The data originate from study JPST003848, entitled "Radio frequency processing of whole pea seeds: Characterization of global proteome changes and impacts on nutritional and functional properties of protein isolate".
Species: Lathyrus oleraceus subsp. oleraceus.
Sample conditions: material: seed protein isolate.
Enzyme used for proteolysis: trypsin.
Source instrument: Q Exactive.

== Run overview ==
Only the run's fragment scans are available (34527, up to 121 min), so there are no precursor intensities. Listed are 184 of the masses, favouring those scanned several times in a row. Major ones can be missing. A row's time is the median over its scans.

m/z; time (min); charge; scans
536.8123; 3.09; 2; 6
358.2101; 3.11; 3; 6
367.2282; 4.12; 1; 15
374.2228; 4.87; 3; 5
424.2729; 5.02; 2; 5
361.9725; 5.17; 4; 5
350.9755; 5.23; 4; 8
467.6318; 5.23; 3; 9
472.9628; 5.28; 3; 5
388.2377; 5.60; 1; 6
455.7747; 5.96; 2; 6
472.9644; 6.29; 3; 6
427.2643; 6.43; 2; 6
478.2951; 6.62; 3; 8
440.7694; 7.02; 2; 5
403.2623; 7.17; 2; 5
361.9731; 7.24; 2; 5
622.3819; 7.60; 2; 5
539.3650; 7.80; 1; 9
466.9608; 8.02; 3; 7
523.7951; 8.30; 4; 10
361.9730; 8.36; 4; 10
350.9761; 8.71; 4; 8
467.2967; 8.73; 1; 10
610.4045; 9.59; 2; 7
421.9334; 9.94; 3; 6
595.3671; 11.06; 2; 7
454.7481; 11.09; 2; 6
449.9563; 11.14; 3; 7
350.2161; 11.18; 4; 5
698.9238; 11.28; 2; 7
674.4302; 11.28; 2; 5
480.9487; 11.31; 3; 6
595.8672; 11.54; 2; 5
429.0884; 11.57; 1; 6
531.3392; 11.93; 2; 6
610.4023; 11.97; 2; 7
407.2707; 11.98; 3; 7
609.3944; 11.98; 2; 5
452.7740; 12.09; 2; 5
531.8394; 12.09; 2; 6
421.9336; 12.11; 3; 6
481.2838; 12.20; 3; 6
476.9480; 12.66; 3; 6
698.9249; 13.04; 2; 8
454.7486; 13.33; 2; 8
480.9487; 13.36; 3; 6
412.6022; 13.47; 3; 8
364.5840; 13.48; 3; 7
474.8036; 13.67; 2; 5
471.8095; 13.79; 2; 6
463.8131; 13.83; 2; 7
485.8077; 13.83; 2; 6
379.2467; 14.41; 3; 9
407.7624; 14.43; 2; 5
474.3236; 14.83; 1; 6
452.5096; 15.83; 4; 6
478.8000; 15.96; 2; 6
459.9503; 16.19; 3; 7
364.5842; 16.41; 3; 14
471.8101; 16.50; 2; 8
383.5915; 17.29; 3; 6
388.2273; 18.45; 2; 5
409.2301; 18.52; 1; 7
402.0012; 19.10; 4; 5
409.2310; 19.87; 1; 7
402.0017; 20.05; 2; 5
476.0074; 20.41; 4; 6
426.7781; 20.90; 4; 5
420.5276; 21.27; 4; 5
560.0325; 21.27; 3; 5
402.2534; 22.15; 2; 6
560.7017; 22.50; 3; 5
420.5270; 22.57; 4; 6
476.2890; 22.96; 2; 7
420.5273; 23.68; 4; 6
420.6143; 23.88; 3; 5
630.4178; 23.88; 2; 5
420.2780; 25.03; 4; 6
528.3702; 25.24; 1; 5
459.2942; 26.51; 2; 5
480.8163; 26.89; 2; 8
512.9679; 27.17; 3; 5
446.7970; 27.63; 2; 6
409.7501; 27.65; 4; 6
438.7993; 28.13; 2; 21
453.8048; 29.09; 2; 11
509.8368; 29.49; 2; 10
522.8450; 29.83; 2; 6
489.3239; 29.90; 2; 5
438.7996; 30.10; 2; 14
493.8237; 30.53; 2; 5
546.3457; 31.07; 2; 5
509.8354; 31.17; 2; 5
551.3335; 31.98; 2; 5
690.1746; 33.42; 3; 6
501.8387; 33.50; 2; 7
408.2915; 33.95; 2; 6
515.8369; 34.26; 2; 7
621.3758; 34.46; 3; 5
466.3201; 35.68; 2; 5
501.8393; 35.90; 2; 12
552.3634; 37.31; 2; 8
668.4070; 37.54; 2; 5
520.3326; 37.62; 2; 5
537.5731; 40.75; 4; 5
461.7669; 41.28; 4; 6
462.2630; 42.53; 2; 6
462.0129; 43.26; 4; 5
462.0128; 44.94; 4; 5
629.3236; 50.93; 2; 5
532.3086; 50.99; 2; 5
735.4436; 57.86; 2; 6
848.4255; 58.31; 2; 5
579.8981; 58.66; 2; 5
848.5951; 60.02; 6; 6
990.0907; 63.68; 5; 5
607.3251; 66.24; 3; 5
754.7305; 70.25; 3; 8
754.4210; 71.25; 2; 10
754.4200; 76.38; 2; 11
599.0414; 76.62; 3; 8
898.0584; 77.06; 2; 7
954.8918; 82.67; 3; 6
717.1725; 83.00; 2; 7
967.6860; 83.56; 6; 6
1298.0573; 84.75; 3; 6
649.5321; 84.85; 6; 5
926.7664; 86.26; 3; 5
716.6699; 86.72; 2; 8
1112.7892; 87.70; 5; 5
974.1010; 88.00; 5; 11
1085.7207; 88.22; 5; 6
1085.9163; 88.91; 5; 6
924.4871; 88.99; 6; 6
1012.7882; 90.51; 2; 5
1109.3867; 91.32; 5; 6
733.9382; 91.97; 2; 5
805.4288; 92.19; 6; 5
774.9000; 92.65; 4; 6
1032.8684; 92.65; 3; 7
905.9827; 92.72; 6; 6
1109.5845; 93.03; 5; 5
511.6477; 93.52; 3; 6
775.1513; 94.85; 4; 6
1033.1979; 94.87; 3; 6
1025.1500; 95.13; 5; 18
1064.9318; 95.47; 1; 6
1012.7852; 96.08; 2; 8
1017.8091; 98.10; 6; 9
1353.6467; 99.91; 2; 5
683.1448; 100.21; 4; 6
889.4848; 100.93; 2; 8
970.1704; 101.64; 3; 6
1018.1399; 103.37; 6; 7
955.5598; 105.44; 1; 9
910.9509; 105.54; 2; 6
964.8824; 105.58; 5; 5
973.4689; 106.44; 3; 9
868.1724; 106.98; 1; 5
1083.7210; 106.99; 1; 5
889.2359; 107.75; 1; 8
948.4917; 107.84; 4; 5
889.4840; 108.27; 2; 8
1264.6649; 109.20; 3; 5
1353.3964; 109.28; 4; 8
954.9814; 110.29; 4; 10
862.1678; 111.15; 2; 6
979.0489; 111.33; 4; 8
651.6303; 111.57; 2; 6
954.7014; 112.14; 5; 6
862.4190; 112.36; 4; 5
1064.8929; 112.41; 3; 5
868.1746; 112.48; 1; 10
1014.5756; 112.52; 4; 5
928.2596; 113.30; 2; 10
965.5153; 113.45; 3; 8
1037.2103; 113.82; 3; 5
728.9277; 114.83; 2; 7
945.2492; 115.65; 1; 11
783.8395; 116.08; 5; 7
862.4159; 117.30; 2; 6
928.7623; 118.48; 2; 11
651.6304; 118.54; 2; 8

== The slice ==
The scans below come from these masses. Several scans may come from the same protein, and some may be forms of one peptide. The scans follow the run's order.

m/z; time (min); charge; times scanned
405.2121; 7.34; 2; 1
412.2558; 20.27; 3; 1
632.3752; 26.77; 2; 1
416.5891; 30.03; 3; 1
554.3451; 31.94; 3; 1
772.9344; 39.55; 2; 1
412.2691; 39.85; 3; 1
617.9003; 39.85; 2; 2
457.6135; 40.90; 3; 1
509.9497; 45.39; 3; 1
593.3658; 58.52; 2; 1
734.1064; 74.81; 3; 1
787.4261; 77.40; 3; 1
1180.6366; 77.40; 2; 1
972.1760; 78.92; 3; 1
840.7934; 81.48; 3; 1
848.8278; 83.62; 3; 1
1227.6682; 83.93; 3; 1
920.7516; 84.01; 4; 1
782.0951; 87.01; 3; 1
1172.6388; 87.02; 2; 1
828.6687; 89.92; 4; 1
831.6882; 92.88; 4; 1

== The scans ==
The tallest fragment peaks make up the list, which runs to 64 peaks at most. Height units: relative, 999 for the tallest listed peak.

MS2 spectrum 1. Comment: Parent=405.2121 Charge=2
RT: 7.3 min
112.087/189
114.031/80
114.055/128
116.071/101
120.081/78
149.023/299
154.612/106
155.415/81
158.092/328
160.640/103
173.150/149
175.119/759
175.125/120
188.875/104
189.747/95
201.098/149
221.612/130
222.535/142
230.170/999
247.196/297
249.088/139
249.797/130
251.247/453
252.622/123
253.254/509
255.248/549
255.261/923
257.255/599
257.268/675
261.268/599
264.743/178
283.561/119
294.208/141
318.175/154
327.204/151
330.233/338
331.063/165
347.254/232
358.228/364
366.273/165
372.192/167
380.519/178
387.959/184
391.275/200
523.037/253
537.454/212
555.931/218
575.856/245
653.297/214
Possible identities: unknown

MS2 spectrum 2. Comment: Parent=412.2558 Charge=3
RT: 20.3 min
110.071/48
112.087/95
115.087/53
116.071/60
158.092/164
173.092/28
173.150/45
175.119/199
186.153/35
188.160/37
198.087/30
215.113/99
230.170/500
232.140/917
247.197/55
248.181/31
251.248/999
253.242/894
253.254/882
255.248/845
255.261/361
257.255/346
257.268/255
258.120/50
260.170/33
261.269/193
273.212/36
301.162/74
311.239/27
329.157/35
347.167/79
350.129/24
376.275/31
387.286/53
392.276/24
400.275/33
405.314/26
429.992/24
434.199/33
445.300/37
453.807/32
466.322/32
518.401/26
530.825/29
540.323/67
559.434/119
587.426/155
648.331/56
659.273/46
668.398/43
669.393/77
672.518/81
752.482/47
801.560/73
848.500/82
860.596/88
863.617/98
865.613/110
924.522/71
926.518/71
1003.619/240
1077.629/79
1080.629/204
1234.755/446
Possible identities:
  (tmt)-K(tmt)ITSN(deam)GR | 0.99
Source protein: a variant or close relative of Protein component of the small (40S) ribosomal subunit (KIW84_044808, A0A9D5ATF0)
Peaks accounted for: imm. R-NH3 112.087, y1-NH3 158.092, y1 175.119, y2-NH3 215.113, intact tag 230.170, y2 232.140, y3-H2O 329.157, y3 347.167, b3-H2O 2+ 392.276, y4 434.199, b6 2+ 530.825, a1 559.434, b1 587.426, y6 648.331, a2 672.518, b3 801.560, b5 1003.619, precursor 1234.755

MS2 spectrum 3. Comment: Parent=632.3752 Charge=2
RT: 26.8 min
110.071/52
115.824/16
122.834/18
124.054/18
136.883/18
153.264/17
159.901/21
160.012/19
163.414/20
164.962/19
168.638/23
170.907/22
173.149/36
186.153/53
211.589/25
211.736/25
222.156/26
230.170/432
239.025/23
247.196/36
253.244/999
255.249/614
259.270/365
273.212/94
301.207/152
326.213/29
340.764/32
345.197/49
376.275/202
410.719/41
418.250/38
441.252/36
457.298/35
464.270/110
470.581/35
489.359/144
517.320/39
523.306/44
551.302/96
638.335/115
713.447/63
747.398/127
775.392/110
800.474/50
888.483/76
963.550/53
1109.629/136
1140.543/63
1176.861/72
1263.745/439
Possible identities:
  (tmt)-AYSSHLK(tmt) | 0.99
Source protein: a variant or close relative of Protein component of the small (40S) ribosomal subunit (KIW84_044808, A0A9D5ATF0)
Peaks accounted for: imm. H 110.071, intact tag 230.170, a1 273.212, b1 301.207, y1 376.275, b2 464.270, y2 489.359, a3 523.306, b3 551.302, b4 638.335, y4 713.447, a5 747.398, b5 775.392, b6 888.483, y6 963.550, precursor 1263.745

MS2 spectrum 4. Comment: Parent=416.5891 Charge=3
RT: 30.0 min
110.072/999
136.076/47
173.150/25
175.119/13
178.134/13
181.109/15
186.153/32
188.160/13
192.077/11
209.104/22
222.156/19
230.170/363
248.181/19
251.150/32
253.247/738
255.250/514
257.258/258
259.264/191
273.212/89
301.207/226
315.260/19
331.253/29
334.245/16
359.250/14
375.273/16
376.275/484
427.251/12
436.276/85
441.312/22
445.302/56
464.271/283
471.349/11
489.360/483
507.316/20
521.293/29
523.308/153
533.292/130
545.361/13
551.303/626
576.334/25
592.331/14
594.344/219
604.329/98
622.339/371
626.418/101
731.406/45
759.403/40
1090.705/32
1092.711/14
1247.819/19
Possible identities:
  (tmt)-AYSAHLK(tmt) | 0.99
Source protein: Protein component of the small (40S) ribosomal subunit (KIW84_044808, A0A9D5ATF0)
Peaks accounted for: imm. H 110.072, imm. Y 136.076, AH-CO internal 181.109, AH internal 209.104, intact tag 230.170, HL internal 251.150, a1 273.212, b1 301.207, y1-NH3 359.250, y1 376.275, a2 436.276, b2 464.271, y2-H2O 471.349, y2 489.360, a3 523.308, b3-H2O 533.292, b3 551.303, a4 594.344, b4-H2O 604.329, b4 622.339, y3 626.418, a5 731.406, b5 759.403

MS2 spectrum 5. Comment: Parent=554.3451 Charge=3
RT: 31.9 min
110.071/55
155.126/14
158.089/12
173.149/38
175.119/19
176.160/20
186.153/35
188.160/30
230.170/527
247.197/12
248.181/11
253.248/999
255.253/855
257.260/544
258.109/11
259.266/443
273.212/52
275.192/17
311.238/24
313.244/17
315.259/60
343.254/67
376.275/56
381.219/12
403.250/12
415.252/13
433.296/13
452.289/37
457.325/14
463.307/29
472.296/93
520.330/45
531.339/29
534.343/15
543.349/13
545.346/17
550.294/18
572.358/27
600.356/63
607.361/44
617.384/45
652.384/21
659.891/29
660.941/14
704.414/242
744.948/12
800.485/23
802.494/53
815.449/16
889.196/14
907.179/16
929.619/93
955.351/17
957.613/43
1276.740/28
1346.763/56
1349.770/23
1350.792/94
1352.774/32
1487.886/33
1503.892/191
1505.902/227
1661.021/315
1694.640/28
Possible identities:
  (tmt)-LEQK(tmt)PSGSK(tmt) | 0.90
Source protein: Multiple inositol polyphosphate phosphatase 1 (KIW84_053807, A0A9D4WTP7)
Peaks accounted for: intact tag 230.170, a1 315.259, b1 343.254, y1 376.275, y2 463.307, b2 472.296, y3 520.330, y6 2+ 531.339, a3 572.358, b3 600.356, y4 607.361, y8 2+ 659.891, y5 704.414, a4 929.619, b4 957.613, precursor 1661.021

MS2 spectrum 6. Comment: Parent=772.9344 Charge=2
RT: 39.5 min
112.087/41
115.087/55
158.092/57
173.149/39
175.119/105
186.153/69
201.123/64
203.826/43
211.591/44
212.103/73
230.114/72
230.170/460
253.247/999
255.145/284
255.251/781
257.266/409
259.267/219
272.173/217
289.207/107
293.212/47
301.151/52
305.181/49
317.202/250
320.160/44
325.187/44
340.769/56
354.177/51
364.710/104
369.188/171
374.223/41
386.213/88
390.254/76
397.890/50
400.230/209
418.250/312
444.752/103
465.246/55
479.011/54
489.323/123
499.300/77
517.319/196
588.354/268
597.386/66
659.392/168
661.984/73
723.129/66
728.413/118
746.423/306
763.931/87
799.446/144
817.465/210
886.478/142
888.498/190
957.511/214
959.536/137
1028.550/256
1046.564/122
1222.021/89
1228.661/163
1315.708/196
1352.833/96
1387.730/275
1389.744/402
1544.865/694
Possible identities:
  (tmt)-STVAASAAASINPR | 0.99
Source protein: E1 ubiquitin-activating enzyme (KIW84_021777, A0A9D4YDA1)
Peaks accounted for: imm. R-NH3 112.087, y1-NH3 158.092, y1 175.119, TV internal 201.123, NP internal 212.103, AAS internal 230.114, intact tag 230.170, y2-NH3 255.145, y2 272.173, a1 289.207, AASA internal 301.151, b1 317.202, INP internal 325.187, y7 2+ 364.710, y3-NH3 369.188, y3 386.213, a2 390.254, y8 2+ 400.230, b2 418.250, a3 489.323, y4 499.300, b3 517.319, b4 588.354, b5 659.392, y7 728.413, b6 746.423, precursor-H2O 2+ 763.931, y8 799.446, b7 817.465, y9 886.478, b8 888.498, y10 957.511, b9 959.536, y11 1028.550, b10 1046.564, y13 1228.661, precursor 1544.865

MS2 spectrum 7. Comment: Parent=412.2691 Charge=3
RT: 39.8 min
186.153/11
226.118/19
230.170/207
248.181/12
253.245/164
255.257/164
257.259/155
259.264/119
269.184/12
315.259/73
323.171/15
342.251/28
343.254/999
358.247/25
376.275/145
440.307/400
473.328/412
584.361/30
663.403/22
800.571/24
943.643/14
Possible identities:
  (tmt)-LPPPQPK(tmt) | 0.95
Source protein: SHSP domain-containing protein (KIW84_060603, A0A9D4W3E6)
Peaks accounted for: PQ internal 226.118, intact tag 230.170, a1 315.259, PPQ internal 323.171, b1 343.254, y1 376.275, b2 440.307, y2 473.328, y3-NH3 584.361

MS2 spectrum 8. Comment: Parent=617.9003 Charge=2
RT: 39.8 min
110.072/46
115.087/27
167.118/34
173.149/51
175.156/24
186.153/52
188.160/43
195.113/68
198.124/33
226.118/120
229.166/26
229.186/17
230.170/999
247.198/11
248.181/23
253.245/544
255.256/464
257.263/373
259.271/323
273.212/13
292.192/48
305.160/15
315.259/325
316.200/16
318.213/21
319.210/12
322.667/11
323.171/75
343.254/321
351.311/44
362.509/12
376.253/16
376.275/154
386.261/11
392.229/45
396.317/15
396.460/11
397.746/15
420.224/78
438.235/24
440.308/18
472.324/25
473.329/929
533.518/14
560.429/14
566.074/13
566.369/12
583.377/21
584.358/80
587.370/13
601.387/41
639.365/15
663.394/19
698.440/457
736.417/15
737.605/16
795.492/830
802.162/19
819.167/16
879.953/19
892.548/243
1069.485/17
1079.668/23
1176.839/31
Same neutral mass as scan 7, at another charge and at about the same time. Recurring here: that scan's b1, b2, y1 and y2.
Possible identities:
  (tmt)-LPPPQPK(tmt) | 0.99
Source protein: SHSP domain-containing protein (KIW84_060603, A0A9D4W3E6)
Peaks accounted for: PP-CO internal 167.118, PP internal 195.113, PQ-CO internal 198.124, PQ internal 226.118, intact tag 230.170, a1 315.259, PPQ internal 323.171, b1 343.254, y1 376.275, PPPQ internal 420.224, b2 440.308, y2 473.329, y3-H2O 583.377, y3-NH3 584.358, y3 601.387, y4 698.440, y5 795.492, y6 892.548

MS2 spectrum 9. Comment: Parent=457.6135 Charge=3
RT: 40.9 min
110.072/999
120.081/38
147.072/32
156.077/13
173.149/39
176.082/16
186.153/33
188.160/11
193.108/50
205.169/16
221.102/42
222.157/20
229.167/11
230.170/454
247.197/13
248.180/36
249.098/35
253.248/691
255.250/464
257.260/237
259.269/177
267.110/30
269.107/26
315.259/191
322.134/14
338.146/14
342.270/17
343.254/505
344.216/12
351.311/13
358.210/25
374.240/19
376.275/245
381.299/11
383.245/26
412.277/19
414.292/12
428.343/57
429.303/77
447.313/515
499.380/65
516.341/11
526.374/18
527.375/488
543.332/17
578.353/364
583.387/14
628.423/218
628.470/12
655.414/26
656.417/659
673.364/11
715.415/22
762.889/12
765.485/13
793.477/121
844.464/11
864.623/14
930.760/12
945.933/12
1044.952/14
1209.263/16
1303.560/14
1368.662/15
Possible identities:
  (tmt)-LLAEHMAK(tmt) | 0.99
Source protein: Multiple inositol polyphosphate phosphatase 1 (KIW84_053807, A0A9D4WTP7)
Peaks accounted for: imm. H 110.072, intact tag 230.170, EH-H2O internal 249.098, EH internal 267.110, HM internal 269.107, a1 315.259, AEH internal 338.146, b1 343.254, y4 2+ 358.210, y1 376.275, a2 428.343, y2-H2O 429.303, y2 447.313, a3 499.380, b3 527.375, y3 578.353, a4 628.423, b4 656.417, y4 715.415, a5 765.485, b5 793.477

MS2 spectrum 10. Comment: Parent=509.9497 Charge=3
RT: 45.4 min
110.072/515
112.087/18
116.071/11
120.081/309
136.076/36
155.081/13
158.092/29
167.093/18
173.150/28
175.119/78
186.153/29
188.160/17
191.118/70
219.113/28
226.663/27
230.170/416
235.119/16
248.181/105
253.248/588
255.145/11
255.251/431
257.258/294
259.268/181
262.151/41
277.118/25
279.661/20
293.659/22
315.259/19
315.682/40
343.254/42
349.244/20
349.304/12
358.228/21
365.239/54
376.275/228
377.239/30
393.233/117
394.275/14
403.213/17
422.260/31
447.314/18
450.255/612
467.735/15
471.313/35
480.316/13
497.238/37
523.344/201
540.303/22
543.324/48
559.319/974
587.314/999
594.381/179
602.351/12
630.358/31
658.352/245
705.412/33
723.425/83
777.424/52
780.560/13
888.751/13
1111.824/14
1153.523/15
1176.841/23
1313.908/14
Possible identities:
  (tmt)-YGHAFEAFK(tmt) | 0.99
Source protein: Multiple inositol polyphosphate phosphatase 1 (KIW84_053807, A0A9D4WTP7)
Peaks accounted for: imm. H 110.072, imm. F 120.081, imm. Y 136.076, AF-CO internal 191.118, AF internal 219.113, intact tag 230.170, FE internal 277.118, a1 365.239, y1 376.275, b1 393.233, b5 2+ 403.213, a2 422.260, b2 450.255, b6 2+ 467.735, y2 523.344, a3 559.319, b3 587.314, y3 594.381, a4 630.358, b4 658.352, y4-H2O 705.412, y4 723.425

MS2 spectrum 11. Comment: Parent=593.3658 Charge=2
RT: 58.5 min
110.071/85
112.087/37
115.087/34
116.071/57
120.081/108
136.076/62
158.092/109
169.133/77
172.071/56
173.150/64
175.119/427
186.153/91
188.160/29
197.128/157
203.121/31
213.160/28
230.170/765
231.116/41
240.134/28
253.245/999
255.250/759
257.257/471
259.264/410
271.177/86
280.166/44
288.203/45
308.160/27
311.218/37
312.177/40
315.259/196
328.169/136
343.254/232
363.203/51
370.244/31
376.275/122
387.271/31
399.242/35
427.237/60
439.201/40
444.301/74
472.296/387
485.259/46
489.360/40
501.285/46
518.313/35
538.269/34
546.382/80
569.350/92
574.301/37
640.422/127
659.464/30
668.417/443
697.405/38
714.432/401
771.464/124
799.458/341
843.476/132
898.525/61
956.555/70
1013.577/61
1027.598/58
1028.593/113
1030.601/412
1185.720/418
Possible identities:
  (tmt)-IEPVMVLR | 0.99
Source protein: Multiple inositol polyphosphate phosphatase 1 (KIW84_053807, A0A9D4WTP7)
Peaks accounted for: imm. R-NH3 112.087, y1-NH3 158.092, y1 175.119, intact tag 230.170, y2-NH3 271.177, y2 288.203, a1 315.259, PVM internal 328.169, b1 343.254, y3-NH3 370.244, y3 387.271, PVMV internal 427.237, a2 444.301, b2 472.296, y4-NH3 501.285, y4 518.313, b3 569.350, a4 640.422, b4 668.417, y6-NH3 697.405, y6 714.432, a5 771.464, b5 799.458, y7 843.476, b6 898.525, precursor 1185.720

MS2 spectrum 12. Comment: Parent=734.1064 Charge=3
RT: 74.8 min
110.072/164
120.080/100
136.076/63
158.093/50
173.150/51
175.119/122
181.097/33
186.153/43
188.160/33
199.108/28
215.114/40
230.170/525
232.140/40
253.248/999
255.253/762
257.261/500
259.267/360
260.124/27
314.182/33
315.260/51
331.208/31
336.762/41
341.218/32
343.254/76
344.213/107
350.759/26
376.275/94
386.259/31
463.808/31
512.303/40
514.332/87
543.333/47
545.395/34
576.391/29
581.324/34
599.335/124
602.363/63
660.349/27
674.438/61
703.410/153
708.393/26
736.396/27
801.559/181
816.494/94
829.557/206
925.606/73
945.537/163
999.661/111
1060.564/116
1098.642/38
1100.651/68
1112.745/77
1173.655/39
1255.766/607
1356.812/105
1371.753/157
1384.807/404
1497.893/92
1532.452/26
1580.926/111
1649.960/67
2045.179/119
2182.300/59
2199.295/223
Possible identities:
  (tmt)-LK(tmt)EPTLDEITSALVGR | 0.99
Source protein: Multiple inositol polyphosphate phosphatase 1 (KIW84_053807, A0A9D4WTP7)
Peaks accounted for: y1-NH3 158.093, y1 175.119, y2-NH3 215.114, intact tag 230.170, y2 232.140, TSA internal 260.124, y3-NH3 314.182, a1 315.260, y3 331.208, ALVG internal 341.218, b1 343.254, b2 2+ 350.759, b4 2+ 463.808, b5 2+ 514.332, y6 602.363, y7 703.410, a3 801.559, y8 816.494, b3 829.557, y9 945.537, y10 1060.564, precursor 2+ 1100.651, y11 1173.655, b7 1255.766, a8 1356.812, y13 1371.753, b8 1384.807, b9 1497.893, b10-H2O 1580.926

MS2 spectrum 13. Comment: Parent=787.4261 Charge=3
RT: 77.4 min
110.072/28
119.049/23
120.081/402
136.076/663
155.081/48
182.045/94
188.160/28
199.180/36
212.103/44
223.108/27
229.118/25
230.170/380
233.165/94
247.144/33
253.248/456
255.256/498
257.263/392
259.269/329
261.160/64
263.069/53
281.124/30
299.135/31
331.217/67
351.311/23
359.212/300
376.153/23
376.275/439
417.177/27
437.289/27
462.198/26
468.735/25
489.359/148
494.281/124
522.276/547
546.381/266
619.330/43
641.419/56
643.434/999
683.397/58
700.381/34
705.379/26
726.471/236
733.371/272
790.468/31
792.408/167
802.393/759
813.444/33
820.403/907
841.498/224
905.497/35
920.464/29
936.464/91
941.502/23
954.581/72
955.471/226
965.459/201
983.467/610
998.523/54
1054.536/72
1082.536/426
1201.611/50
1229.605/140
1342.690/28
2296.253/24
Possible identities:
  (tmt)-EYPNSYVFLIDM(ox)PGLK(tmt) | 0.99
Source protein: SHSP domain-containing protein (KIW84_060603, A0A9D4W3E6)
Peaks accounted for: imm. F 120.081, imm. Y 136.076, PG internal 155.081, PN internal 212.103, ID internal 229.118, intact tag 230.170, FL-CO internal 233.165, VF internal 247.144, FL internal 261.160, DM(ox) internal 263.069, PNS-H2O internal 281.124, PNS internal 299.135, a1 331.217, b1 359.212, IDM(ox) internal 376.153, y1 376.275, YPNS internal 462.198, y2 489.359, a2 494.281, b2 522.276, y3 546.381, b3 619.330, y4 643.434, a4 705.379, y5-CH4SO 726.471, b4 733.371, y5 790.468, a5 792.408, b5-H2O 802.393, b5 820.403, y6-CH4SO 841.498, y6 905.497, y7-CH4SO 954.581, a6 955.471, b6-H2O 965.459, b6 983.467, a7 1054.536, b7 1082.536, a8 1201.611, b8 1229.605, b9 1342.690

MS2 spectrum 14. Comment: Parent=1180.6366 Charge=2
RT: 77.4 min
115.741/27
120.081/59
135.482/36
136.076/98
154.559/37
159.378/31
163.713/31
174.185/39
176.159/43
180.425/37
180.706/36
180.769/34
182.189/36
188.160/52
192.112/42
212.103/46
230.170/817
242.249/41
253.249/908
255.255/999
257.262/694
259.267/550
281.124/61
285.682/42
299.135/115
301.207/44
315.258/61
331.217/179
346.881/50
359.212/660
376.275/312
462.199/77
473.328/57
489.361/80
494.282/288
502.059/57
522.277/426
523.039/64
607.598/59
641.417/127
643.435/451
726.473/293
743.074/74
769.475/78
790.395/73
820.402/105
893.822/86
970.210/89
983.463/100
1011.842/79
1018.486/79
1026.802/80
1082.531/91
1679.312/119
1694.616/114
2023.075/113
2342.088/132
The same neutral mass as scan 13, at another charge and at about the same time. The peaks in common include that scan's b1, b2, b5, b6, b7, y1, y2 and y4.
Possible identities:
  (tmt)-EYPNSYVFLIDM(ox)PGLK(tmt) | 0.99
Source protein: SHSP domain-containing protein (KIW84_060603, A0A9D4W3E6)
Peaks accounted for: imm. F 120.081, imm. Y 136.076, intact tag 230.170, PNS-H2O internal 281.124, PNS internal 299.135, a1 331.217, b1 359.212, y1 376.275, YPNS internal 462.199, y2 489.361, a2 494.282, b2 522.277, y4 643.435, y5-CH4SO 726.473, b5 820.402, b6 983.463, b7 1082.531

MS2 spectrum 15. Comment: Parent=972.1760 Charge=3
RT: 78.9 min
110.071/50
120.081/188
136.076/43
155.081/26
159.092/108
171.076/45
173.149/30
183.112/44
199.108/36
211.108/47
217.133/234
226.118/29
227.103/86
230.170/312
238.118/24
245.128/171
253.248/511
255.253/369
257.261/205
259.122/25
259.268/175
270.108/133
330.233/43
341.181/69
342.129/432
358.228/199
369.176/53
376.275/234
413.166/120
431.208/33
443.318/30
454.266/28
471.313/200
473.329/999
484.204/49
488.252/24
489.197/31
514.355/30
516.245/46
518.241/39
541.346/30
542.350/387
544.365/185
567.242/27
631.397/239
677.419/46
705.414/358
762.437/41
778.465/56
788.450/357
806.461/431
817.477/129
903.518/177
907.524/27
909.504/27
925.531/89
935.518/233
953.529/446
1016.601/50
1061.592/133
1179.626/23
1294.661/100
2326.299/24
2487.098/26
Possible identities:
  (tmt)-QLAYTFPEDAATSTGAPFWSAPK(tmt) | 0.99
Source protein: E1 ubiquitin-activating enzyme (KIW84_021777, A0A9D4YDA1)
Peaks accounted for: imm. F 120.081, imm. Y 136.076, imm. W 159.092, PE-CO internal 199.108, FP-CO internal 217.133, GAP internal 226.118, PE internal 227.103, intact tag 230.170, FP internal 245.128, a1 330.233, PED internal 342.129, b1 358.228, y1 376.275, PEDA internal 413.166, PFW internal 431.208, a2 443.318, b2 471.313, y2 473.329, PEDAA internal 484.204, FPED internal 489.197, a3 514.355, PFWS internal 518.241, b3 542.350, y3 544.365, y4 631.397, a4 677.419, b4 705.414, a5 778.465, b5-H2O 788.450, b5 806.461, y5 817.477, a6 925.531, b6-H2O 935.518, b6 953.529, y7 1061.592, b8 1179.626, b9 1294.661

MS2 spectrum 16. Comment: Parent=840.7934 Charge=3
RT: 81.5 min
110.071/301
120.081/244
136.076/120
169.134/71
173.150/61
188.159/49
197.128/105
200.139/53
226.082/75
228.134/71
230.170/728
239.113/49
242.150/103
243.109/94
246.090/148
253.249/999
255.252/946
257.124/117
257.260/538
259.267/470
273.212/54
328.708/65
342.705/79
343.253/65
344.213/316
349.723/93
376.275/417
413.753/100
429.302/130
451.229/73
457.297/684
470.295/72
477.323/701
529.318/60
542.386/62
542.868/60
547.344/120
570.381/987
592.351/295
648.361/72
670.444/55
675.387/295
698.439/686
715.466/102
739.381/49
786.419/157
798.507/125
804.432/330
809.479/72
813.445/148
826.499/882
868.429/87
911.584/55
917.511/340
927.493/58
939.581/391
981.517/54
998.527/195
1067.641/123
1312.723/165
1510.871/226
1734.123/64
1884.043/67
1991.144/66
Possible identities:
  (tmt)-NILQQLQNMNIIEM(ox)DTK(tmt) | 0.99
Source protein: a variant or close relative of Protein component of the small (40S) ribosomal subunit (KIW84_044808, A0A9D5ATF0)
Peaks accounted for: NI-CO internal 200.139, NI internal 228.134, intact tag 230.170, LQ internal 242.150, QN internal 243.109, NM internal 246.090, QQ internal 257.124, b1 344.213, y1 376.275, a2 429.302, b2 457.297, y2 477.323, a3 542.386, b3 570.381, y3 592.351, a4 670.444, y4-CH4SO 675.387, b4 698.439, y4 739.381, a5 798.507, y5-CH4SO 804.432, b5-NH3 809.479, b5 826.499, y5 868.429, a6 911.584, y6-CH4SO 917.511, b6 939.581, y6 981.517, b7 1067.641, b9 1312.723

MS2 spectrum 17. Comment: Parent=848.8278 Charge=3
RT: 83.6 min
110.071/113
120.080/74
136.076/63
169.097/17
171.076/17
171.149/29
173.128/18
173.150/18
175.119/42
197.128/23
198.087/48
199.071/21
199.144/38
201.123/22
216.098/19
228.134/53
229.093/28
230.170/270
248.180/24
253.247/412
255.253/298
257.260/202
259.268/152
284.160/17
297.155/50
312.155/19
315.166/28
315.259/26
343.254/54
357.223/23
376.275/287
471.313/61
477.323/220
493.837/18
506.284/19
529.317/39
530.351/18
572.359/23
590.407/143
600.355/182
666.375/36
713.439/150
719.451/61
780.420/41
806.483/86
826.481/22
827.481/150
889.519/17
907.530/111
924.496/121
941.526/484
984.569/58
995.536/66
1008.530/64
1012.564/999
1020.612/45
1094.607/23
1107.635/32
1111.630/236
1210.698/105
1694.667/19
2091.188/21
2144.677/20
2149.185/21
Possible identities:
  (tmt)-LQELNNAVVVQSLTSELTK(tmt) | 0.99
Source protein: a variant or close relative of E1 ubiquitin-activating enzyme (KIW84_021777, A0A9D4YDA1)
Peaks accounted for: VV-CO internal 171.149, SL-CO internal 173.128, QS-H2O internal 198.087, VV internal 199.144, SL internal 201.123, QS internal 216.098, LN internal 228.134, NN internal 229.093, intact tag 230.170, VQS-H2O internal 297.155, VQS internal 315.166, a1 315.259, b1 343.254, y1 376.275, b2 471.313, y2 477.323, a3 572.359, y3 590.407, b3 600.355, b4 713.439, y4 719.451, y5 806.483, b5 827.481, y6-H2O 889.519, y6 907.530, b6-NH3 924.496, b6 941.526, a7 984.569, b7-NH3 995.536, b7 1012.564, y7 1020.612, b8-NH3 1094.607, y8 1107.635, b8 1111.630, b9 1210.698

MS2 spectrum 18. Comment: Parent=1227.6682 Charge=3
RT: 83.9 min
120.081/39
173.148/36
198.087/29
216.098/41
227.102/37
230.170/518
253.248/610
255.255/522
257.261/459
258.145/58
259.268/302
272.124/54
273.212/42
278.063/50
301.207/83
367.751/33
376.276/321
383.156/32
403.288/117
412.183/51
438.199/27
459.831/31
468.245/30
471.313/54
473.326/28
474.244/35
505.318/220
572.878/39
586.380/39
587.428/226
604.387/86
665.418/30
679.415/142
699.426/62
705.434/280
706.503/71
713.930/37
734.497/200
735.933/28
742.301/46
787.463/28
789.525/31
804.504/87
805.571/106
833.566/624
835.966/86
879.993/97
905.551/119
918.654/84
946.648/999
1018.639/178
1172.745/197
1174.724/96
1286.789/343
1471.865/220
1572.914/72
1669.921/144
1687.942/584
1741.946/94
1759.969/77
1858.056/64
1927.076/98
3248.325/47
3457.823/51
Possible identities:
  [+229.1629]-K[+229.1629]FVLPENANTDAVSAVC[+45.9877]QDGVLTVTVEK[+229.1629] | 0.90
Source protein: SHSP domain-containing protein (KIW84_060603, A0A9D4W3E6)
Peaks accounted for: imm. F 120.081, NT-H2O internal 198.087, NT internal 216.098, PE internal 227.102, intact tag 230.170, AVS internal 258.145, DGV internal 272.124, C[+45.9877]Q internal 278.063, b2 2+ 367.751, y1 376.276, PENA internal 412.183, y2 505.318, y3-H2O 586.380, b1 587.428, y3 604.387, b8 2+ 679.415, y4 705.434, a2 706.503, b2 734.497, y5 804.504, a3 805.571, b3 833.566, b11-NH3 2+ 835.966, b12 2+ 879.993, y6 905.551, a4 918.654, b4 946.648, y7 1018.639, b6 1172.745, y9 1174.724, b7 1286.789, b9 1471.865, b10 1572.914, b11-H2O 1669.921, b11 1687.942, b12-NH3 1741.946, b13 1858.056, b14-H2O 1927.076

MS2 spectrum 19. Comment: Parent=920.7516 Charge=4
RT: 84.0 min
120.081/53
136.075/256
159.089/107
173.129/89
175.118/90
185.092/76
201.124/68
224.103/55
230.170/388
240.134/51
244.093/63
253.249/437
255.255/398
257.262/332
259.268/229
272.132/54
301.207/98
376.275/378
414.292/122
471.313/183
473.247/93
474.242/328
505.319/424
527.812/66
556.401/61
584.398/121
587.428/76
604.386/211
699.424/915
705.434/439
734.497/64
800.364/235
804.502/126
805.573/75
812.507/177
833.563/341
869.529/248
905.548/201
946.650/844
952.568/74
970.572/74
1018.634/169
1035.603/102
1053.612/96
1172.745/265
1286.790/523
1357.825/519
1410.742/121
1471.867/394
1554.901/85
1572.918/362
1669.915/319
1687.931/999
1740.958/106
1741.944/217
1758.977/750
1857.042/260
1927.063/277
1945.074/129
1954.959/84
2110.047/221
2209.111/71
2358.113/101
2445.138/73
Possible identities:
  [+229.1629]-K[+229.1629]FVLPENANTDAVSAVC[+45.9877]QDGVLSVNVEK[+229.1629] | 0.90
Source protein: a variant or close relative of SHSP domain-containing protein (KIW84_060603, A0A9D4W3E6)
Peaks accounted for: imm. F 120.081, LS-CO internal 173.129, LS internal 201.124, intact tag 230.170, EN internal 244.093, y1 376.275, y2 505.319, b1 587.428, y3 604.386, b2 734.497, a3 805.573, b3 833.563, b4 946.650, b6 1172.745, b7 1286.790, b8 1357.825, b9 1471.867, b10-H2O 1554.901, b10 1572.918, b11 1687.931, b12-H2O 1740.958, b12-NH3 1741.944, b12 1758.977, b14-H2O 1927.063, b14 1945.074, y19 2209.111

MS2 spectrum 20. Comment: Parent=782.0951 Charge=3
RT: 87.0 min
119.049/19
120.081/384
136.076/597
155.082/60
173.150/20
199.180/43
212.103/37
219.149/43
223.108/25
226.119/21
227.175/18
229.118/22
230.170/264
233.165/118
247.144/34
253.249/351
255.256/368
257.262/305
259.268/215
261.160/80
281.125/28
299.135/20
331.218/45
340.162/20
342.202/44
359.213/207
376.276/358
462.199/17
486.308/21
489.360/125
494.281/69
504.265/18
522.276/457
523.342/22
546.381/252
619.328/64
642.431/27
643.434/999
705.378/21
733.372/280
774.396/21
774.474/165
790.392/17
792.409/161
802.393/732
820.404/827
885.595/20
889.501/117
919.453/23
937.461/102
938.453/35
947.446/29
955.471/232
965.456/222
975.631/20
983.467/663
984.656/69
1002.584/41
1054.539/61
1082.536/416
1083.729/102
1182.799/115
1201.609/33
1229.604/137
Compared with scan 13, this peptide measures about 15.99 Da lighter. Shared peaks include scan 13's b5, b6, b7, b8, y1, y2, y3 and y4. Shifted by that mass: scan 13's y5 to 774.474, y6 to 889.501.
Possible identities:
  (tmt)-EYPNSYVFLIDMPGLK(tmt) | 0.99
Source protein: SHSP domain-containing protein (KIW84_060603, A0A9D4W3E6)
Peaks accounted for: imm. F 120.081, imm. Y 136.076, PG internal 155.082, LI-CO internal 199.180, PN internal 212.103, VF-CO internal 219.149, LI internal 227.175, ID internal 229.118, intact tag 230.170, FL-CO internal 233.165, VF internal 247.144, FL internal 261.160, PNS-H2O internal 281.125, PNS internal 299.135, a1 331.218, LID internal 342.202, b1 359.213, y1 376.276, YPNS internal 462.199, y2 489.360, a2 494.281, b2-H2O 504.265, b2 522.276, y3 546.381, b3 619.328, y4 643.434, a4 705.378, b4 733.372, y5 774.474, a5 792.409, b5-H2O 802.393, b5 820.404, y6 889.501, a6 955.471, b6-H2O 965.456, b6 983.467, y7 1002.584, a7 1054.539, b7 1082.536, a8 1201.609, b8 1229.604

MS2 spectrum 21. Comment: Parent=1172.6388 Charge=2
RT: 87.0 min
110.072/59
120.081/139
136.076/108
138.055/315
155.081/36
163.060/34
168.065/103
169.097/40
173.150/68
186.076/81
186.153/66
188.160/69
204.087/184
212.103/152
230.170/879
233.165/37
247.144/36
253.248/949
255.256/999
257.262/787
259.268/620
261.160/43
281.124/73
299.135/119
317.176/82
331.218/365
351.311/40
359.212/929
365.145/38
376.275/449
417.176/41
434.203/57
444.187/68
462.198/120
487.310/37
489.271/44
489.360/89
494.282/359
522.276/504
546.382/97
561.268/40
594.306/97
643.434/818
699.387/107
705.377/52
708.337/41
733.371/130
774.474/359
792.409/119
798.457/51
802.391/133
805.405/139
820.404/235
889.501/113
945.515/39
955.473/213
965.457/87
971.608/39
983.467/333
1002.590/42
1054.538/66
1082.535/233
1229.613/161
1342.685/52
The same neutral mass as scan 20, at another charge and at about the same time. The peaks in common include that scan's b8, y1, y2, y3, y4, y5, y6 and y7.
Possible identities:
  (tmt)-EYPNSYVFLIDMPGLK(tmt) | 0.99
Source protein: SHSP domain-containing protein (KIW84_060603, A0A9D4W3E6)
Peaks accounted for: imm. F 120.081, imm. Y 136.076, PG internal 155.081, PN internal 212.103, intact tag 230.170, FL-CO internal 233.165, VF internal 247.144, FL internal 261.160, PNS-H2O internal 281.124, PNS internal 299.135, a1 331.218, b1 359.212, NSY internal 365.145, y1 376.275, YPNS internal 462.198, FLID internal 489.271, y2 489.360, a2 494.282, b2 522.276, y3 546.382, PNSYV internal 561.268, y4 643.434, a4 705.377, PNSYVF internal 708.337, b4 733.371, y5 774.474, a5 792.409, b5-H2O 802.391, b5 820.404, y6 889.501, a6 955.473, b6-H2O 965.457, b6 983.467, y7 1002.590, a7 1054.538, b7 1082.535, b8 1229.613, b9 1342.685

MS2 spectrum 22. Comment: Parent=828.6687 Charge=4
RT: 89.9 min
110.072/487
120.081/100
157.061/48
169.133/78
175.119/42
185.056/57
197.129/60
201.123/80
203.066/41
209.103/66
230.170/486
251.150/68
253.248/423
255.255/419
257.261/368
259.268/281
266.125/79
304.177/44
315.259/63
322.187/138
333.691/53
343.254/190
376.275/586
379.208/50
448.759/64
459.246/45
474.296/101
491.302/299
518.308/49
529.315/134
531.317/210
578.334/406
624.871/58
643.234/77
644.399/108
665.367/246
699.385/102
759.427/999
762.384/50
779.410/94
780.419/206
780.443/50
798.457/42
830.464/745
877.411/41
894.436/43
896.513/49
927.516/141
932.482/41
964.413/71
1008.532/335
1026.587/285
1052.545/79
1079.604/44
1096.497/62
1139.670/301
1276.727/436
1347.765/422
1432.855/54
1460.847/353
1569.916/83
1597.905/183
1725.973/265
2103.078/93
Possible identities:
  (tmt)-LMGLDAPVLHALHQMMDLSDDNSSDK(tmt) | 0.99
Source protein: SHSP domain-containing protein (KIW84_060603, A0A9D4W3E6)
Peaks accounted for: imm. H 110.072, PV-CO internal 169.133, SD-H2O internal 185.056, PV internal 197.129, LS internal 201.123, SD internal 203.066, HA internal 209.103, intact tag 230.170, LH internal 251.150, HQ internal 266.125, a1 315.259, LHA internal 322.187, b1 343.254, y1 376.275, LHQ internal 379.208, HALH internal 459.246, b2 474.296, y2 491.302, PVLHA internal 518.308, b3 531.317, y3 578.334, b4 644.399, y4 665.367, b5 759.427, y5-NH3 762.384, y5 779.410, b6 830.464, y6-NH3 877.411, y6 894.436, b7 927.516, b8 1026.587, y8 1096.497, b9 1139.670, b10 1276.727, b11 1347.765, a12 1432.855, b12 1460.847, a13 1569.916, b13 1597.905, b14 1725.973, b17 2103.078

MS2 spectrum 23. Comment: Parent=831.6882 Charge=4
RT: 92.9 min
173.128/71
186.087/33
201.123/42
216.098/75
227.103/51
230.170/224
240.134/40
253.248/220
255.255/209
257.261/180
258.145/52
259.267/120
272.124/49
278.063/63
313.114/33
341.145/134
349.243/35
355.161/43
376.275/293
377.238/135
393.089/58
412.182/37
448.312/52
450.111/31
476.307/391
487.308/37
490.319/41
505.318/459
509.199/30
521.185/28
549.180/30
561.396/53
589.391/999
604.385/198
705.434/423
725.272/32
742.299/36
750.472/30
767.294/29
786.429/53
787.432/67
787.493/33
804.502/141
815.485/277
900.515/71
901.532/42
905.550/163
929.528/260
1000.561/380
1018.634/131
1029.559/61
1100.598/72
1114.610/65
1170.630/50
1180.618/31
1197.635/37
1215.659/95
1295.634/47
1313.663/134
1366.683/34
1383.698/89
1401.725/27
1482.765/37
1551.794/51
Compared with scan 18, this peptide measures about 357.26 Da lighter. Shared peaks include that scan's y1, y2, y3, y4, y5, y6 and y7. Moved by the same mass: scan 18's b2 to 377.238 (b1 here), b3 to 476.307 (b2 here), b4 to 589.391 (b3 here), b6 to 815.485 (b5 here), b7 to 929.528 (b6 here).
Possible identities:
  [+229.1629]-FVLPENANTDAVSAVC[+45.9877]QDGVLTVTVEK[+229.1629] | 0.90
Source protein: SHSP domain-containing protein (KIW84_060603, A0A9D4W3E6)
Peaks accounted for: TV-CO internal 173.128, NA internal 186.087, TV internal 201.123, NT internal 216.098, PE internal 227.103, intact tag 230.170, AVS-H2O internal 240.134, AVS internal 258.145, DGV internal 272.124, C[+45.9877]Q internal 278.063, PEN internal 341.145, a1 349.243, y1 376.275, b1 377.238, C[+45.9877]QD internal 393.089, PENA internal 412.182, a2 448.312, C[+45.9877]QDG internal 450.111, b2 476.307, y2-H2O 487.308, y2 505.318, a3 561.396, b3 589.391, y3 604.385, y4 705.434, a5 787.493, y5 804.502, b5 815.485, a6 901.532, y6 905.550, b6 929.528, b7 1000.561, y7 1018.634, b8 1114.610, b9-H2O 1197.635, b9 1215.659, b10-NH3 1313.663, b11-H2O 1383.698, b11 1401.725, b12-H2O 1482.765

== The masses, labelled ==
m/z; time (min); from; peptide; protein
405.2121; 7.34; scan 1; not assigned; -
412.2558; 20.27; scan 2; (tmt)-K(tmt)ITSN(deam)GR; a variant or close relative of Protein component of the small (40S) ribosomal subunit (A0A9D5ATF0)
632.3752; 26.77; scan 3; (tmt)-AYSSHLK(tmt); a variant or close relative of Protein component of the small (40S) ribosomal subunit (A0A9D5ATF0)
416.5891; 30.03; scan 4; (tmt)-AYSAHLK(tmt); Protein component of the small (40S) ribosomal subunit (A0A9D5ATF0)
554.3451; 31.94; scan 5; (tmt)-LEQK(tmt)PSGSK(tmt); Multiple inositol polyphosphate phosphatase 1 (A0A9D4WTP7)
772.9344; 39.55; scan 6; (tmt)-STVAASAAASINPR; E1 ubiquitin-activating enzyme (A0A9D4YDA1)
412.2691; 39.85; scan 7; (tmt)-LPPPQPK(tmt); SHSP domain-containing protein (A0A9D4W3E6)
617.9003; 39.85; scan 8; (tmt)-LPPPQPK(tmt); SHSP domain-containing protein (A0A9D4W3E6)
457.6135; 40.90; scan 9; (tmt)-LLAEHMAK(tmt); Multiple inositol polyphosphate phosphatase 1 (A0A9D4WTP7)
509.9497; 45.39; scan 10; (tmt)-YGHAFEAFK(tmt); Multiple inositol polyphosphate phosphatase 1 (A0A9D4WTP7)
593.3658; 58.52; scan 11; (tmt)-IEPVMVLR; Multiple inositol polyphosphate phosphatase 1 (A0A9D4WTP7)
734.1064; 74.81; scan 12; (tmt)-LK(tmt)EPTLDEITSALVGR; Multiple inositol polyphosphate phosphatase 1 (A0A9D4WTP7)
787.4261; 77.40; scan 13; (tmt)-EYPNSYVFLIDM(ox)PGLK(tmt); SHSP domain-containing protein (A0A9D4W3E6)
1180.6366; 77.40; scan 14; (tmt)-EYPNSYVFLIDM(ox)PGLK(tmt); SHSP domain-containing protein (A0A9D4W3E6)
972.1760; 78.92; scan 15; (tmt)-QLAYTFPEDAATSTGAPFWSAPK(tmt); E1 ubiquitin-activating enzyme (A0A9D4YDA1)
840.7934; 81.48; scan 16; (tmt)-NILQQLQNMNIIEM(ox)DTK(tmt); a variant or close relative of Protein component of the small (40S) ribosomal subunit (A0A9D5ATF0)
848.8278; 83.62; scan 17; (tmt)-LQELNNAVVVQSLTSELTK(tmt); a variant or close relative of E1 ubiquitin-activating enzyme (A0A9D4YDA1)
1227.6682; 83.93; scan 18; [+229.1629]-K[+229.1629]FVLPENANTDAVSAVC[+45.9877]QDGVLTVTVEK[+229.1629]; SHSP domain-containing protein (A0A9D4W3E6)
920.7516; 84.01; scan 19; [+229.1629]-K[+229.1629]FVLPENANTDAVSAVC[+45.9877]QDGVLSVNVEK[+229.1629]; a variant or close relative of SHSP domain-containing protein (A0A9D4W3E6)
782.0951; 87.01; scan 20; (tmt)-EYPNSYVFLIDMPGLK(tmt); SHSP domain-containing protein (A0A9D4W3E6)
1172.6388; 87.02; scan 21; (tmt)-EYPNSYVFLIDMPGLK(tmt); SHSP domain-containing protein (A0A9D4W3E6)
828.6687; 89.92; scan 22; (tmt)-LMGLDAPVLHALHQMMDLSDDNSSDK(tmt); SHSP domain-containing protein (A0A9D4W3E6)
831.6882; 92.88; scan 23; [+229.1629]-FVLPENANTDAVSAVC[+45.9877]QDGVLTVTVEK[+229.1629]; SHSP domain-containing protein (A0A9D4W3E6)

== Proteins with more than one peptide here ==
- Scans 2, 3, 4 and 16: 4 peptides of Protein component of the small (40S) ribosomal subunit (KIW84_044808, A0A9D5ATF0) or of its close relatives.
- Scans 5, 9, 10, 11 and 12: 5 peptides of Multiple inositol polyphosphate phosphatase 1 (KIW84_053807, A0A9D4WTP7). These scans cover residues 69-76, 139-147, 288-295, 566-581 and 800-808 of its 833 residues.
- Scans 6, 15 and 17: 3 peptides of E1 ubiquitin-activating enzyme (KIW84_021777, A0A9D4YDA1) or of its close relatives.
- Scans 7, 8, 13, 14, 18, 19, 20, 21, 22 and 23: 6 peptides of SHSP domain-containing protein (KIW84_060603, A0A9D4W3E6) or of its close relatives.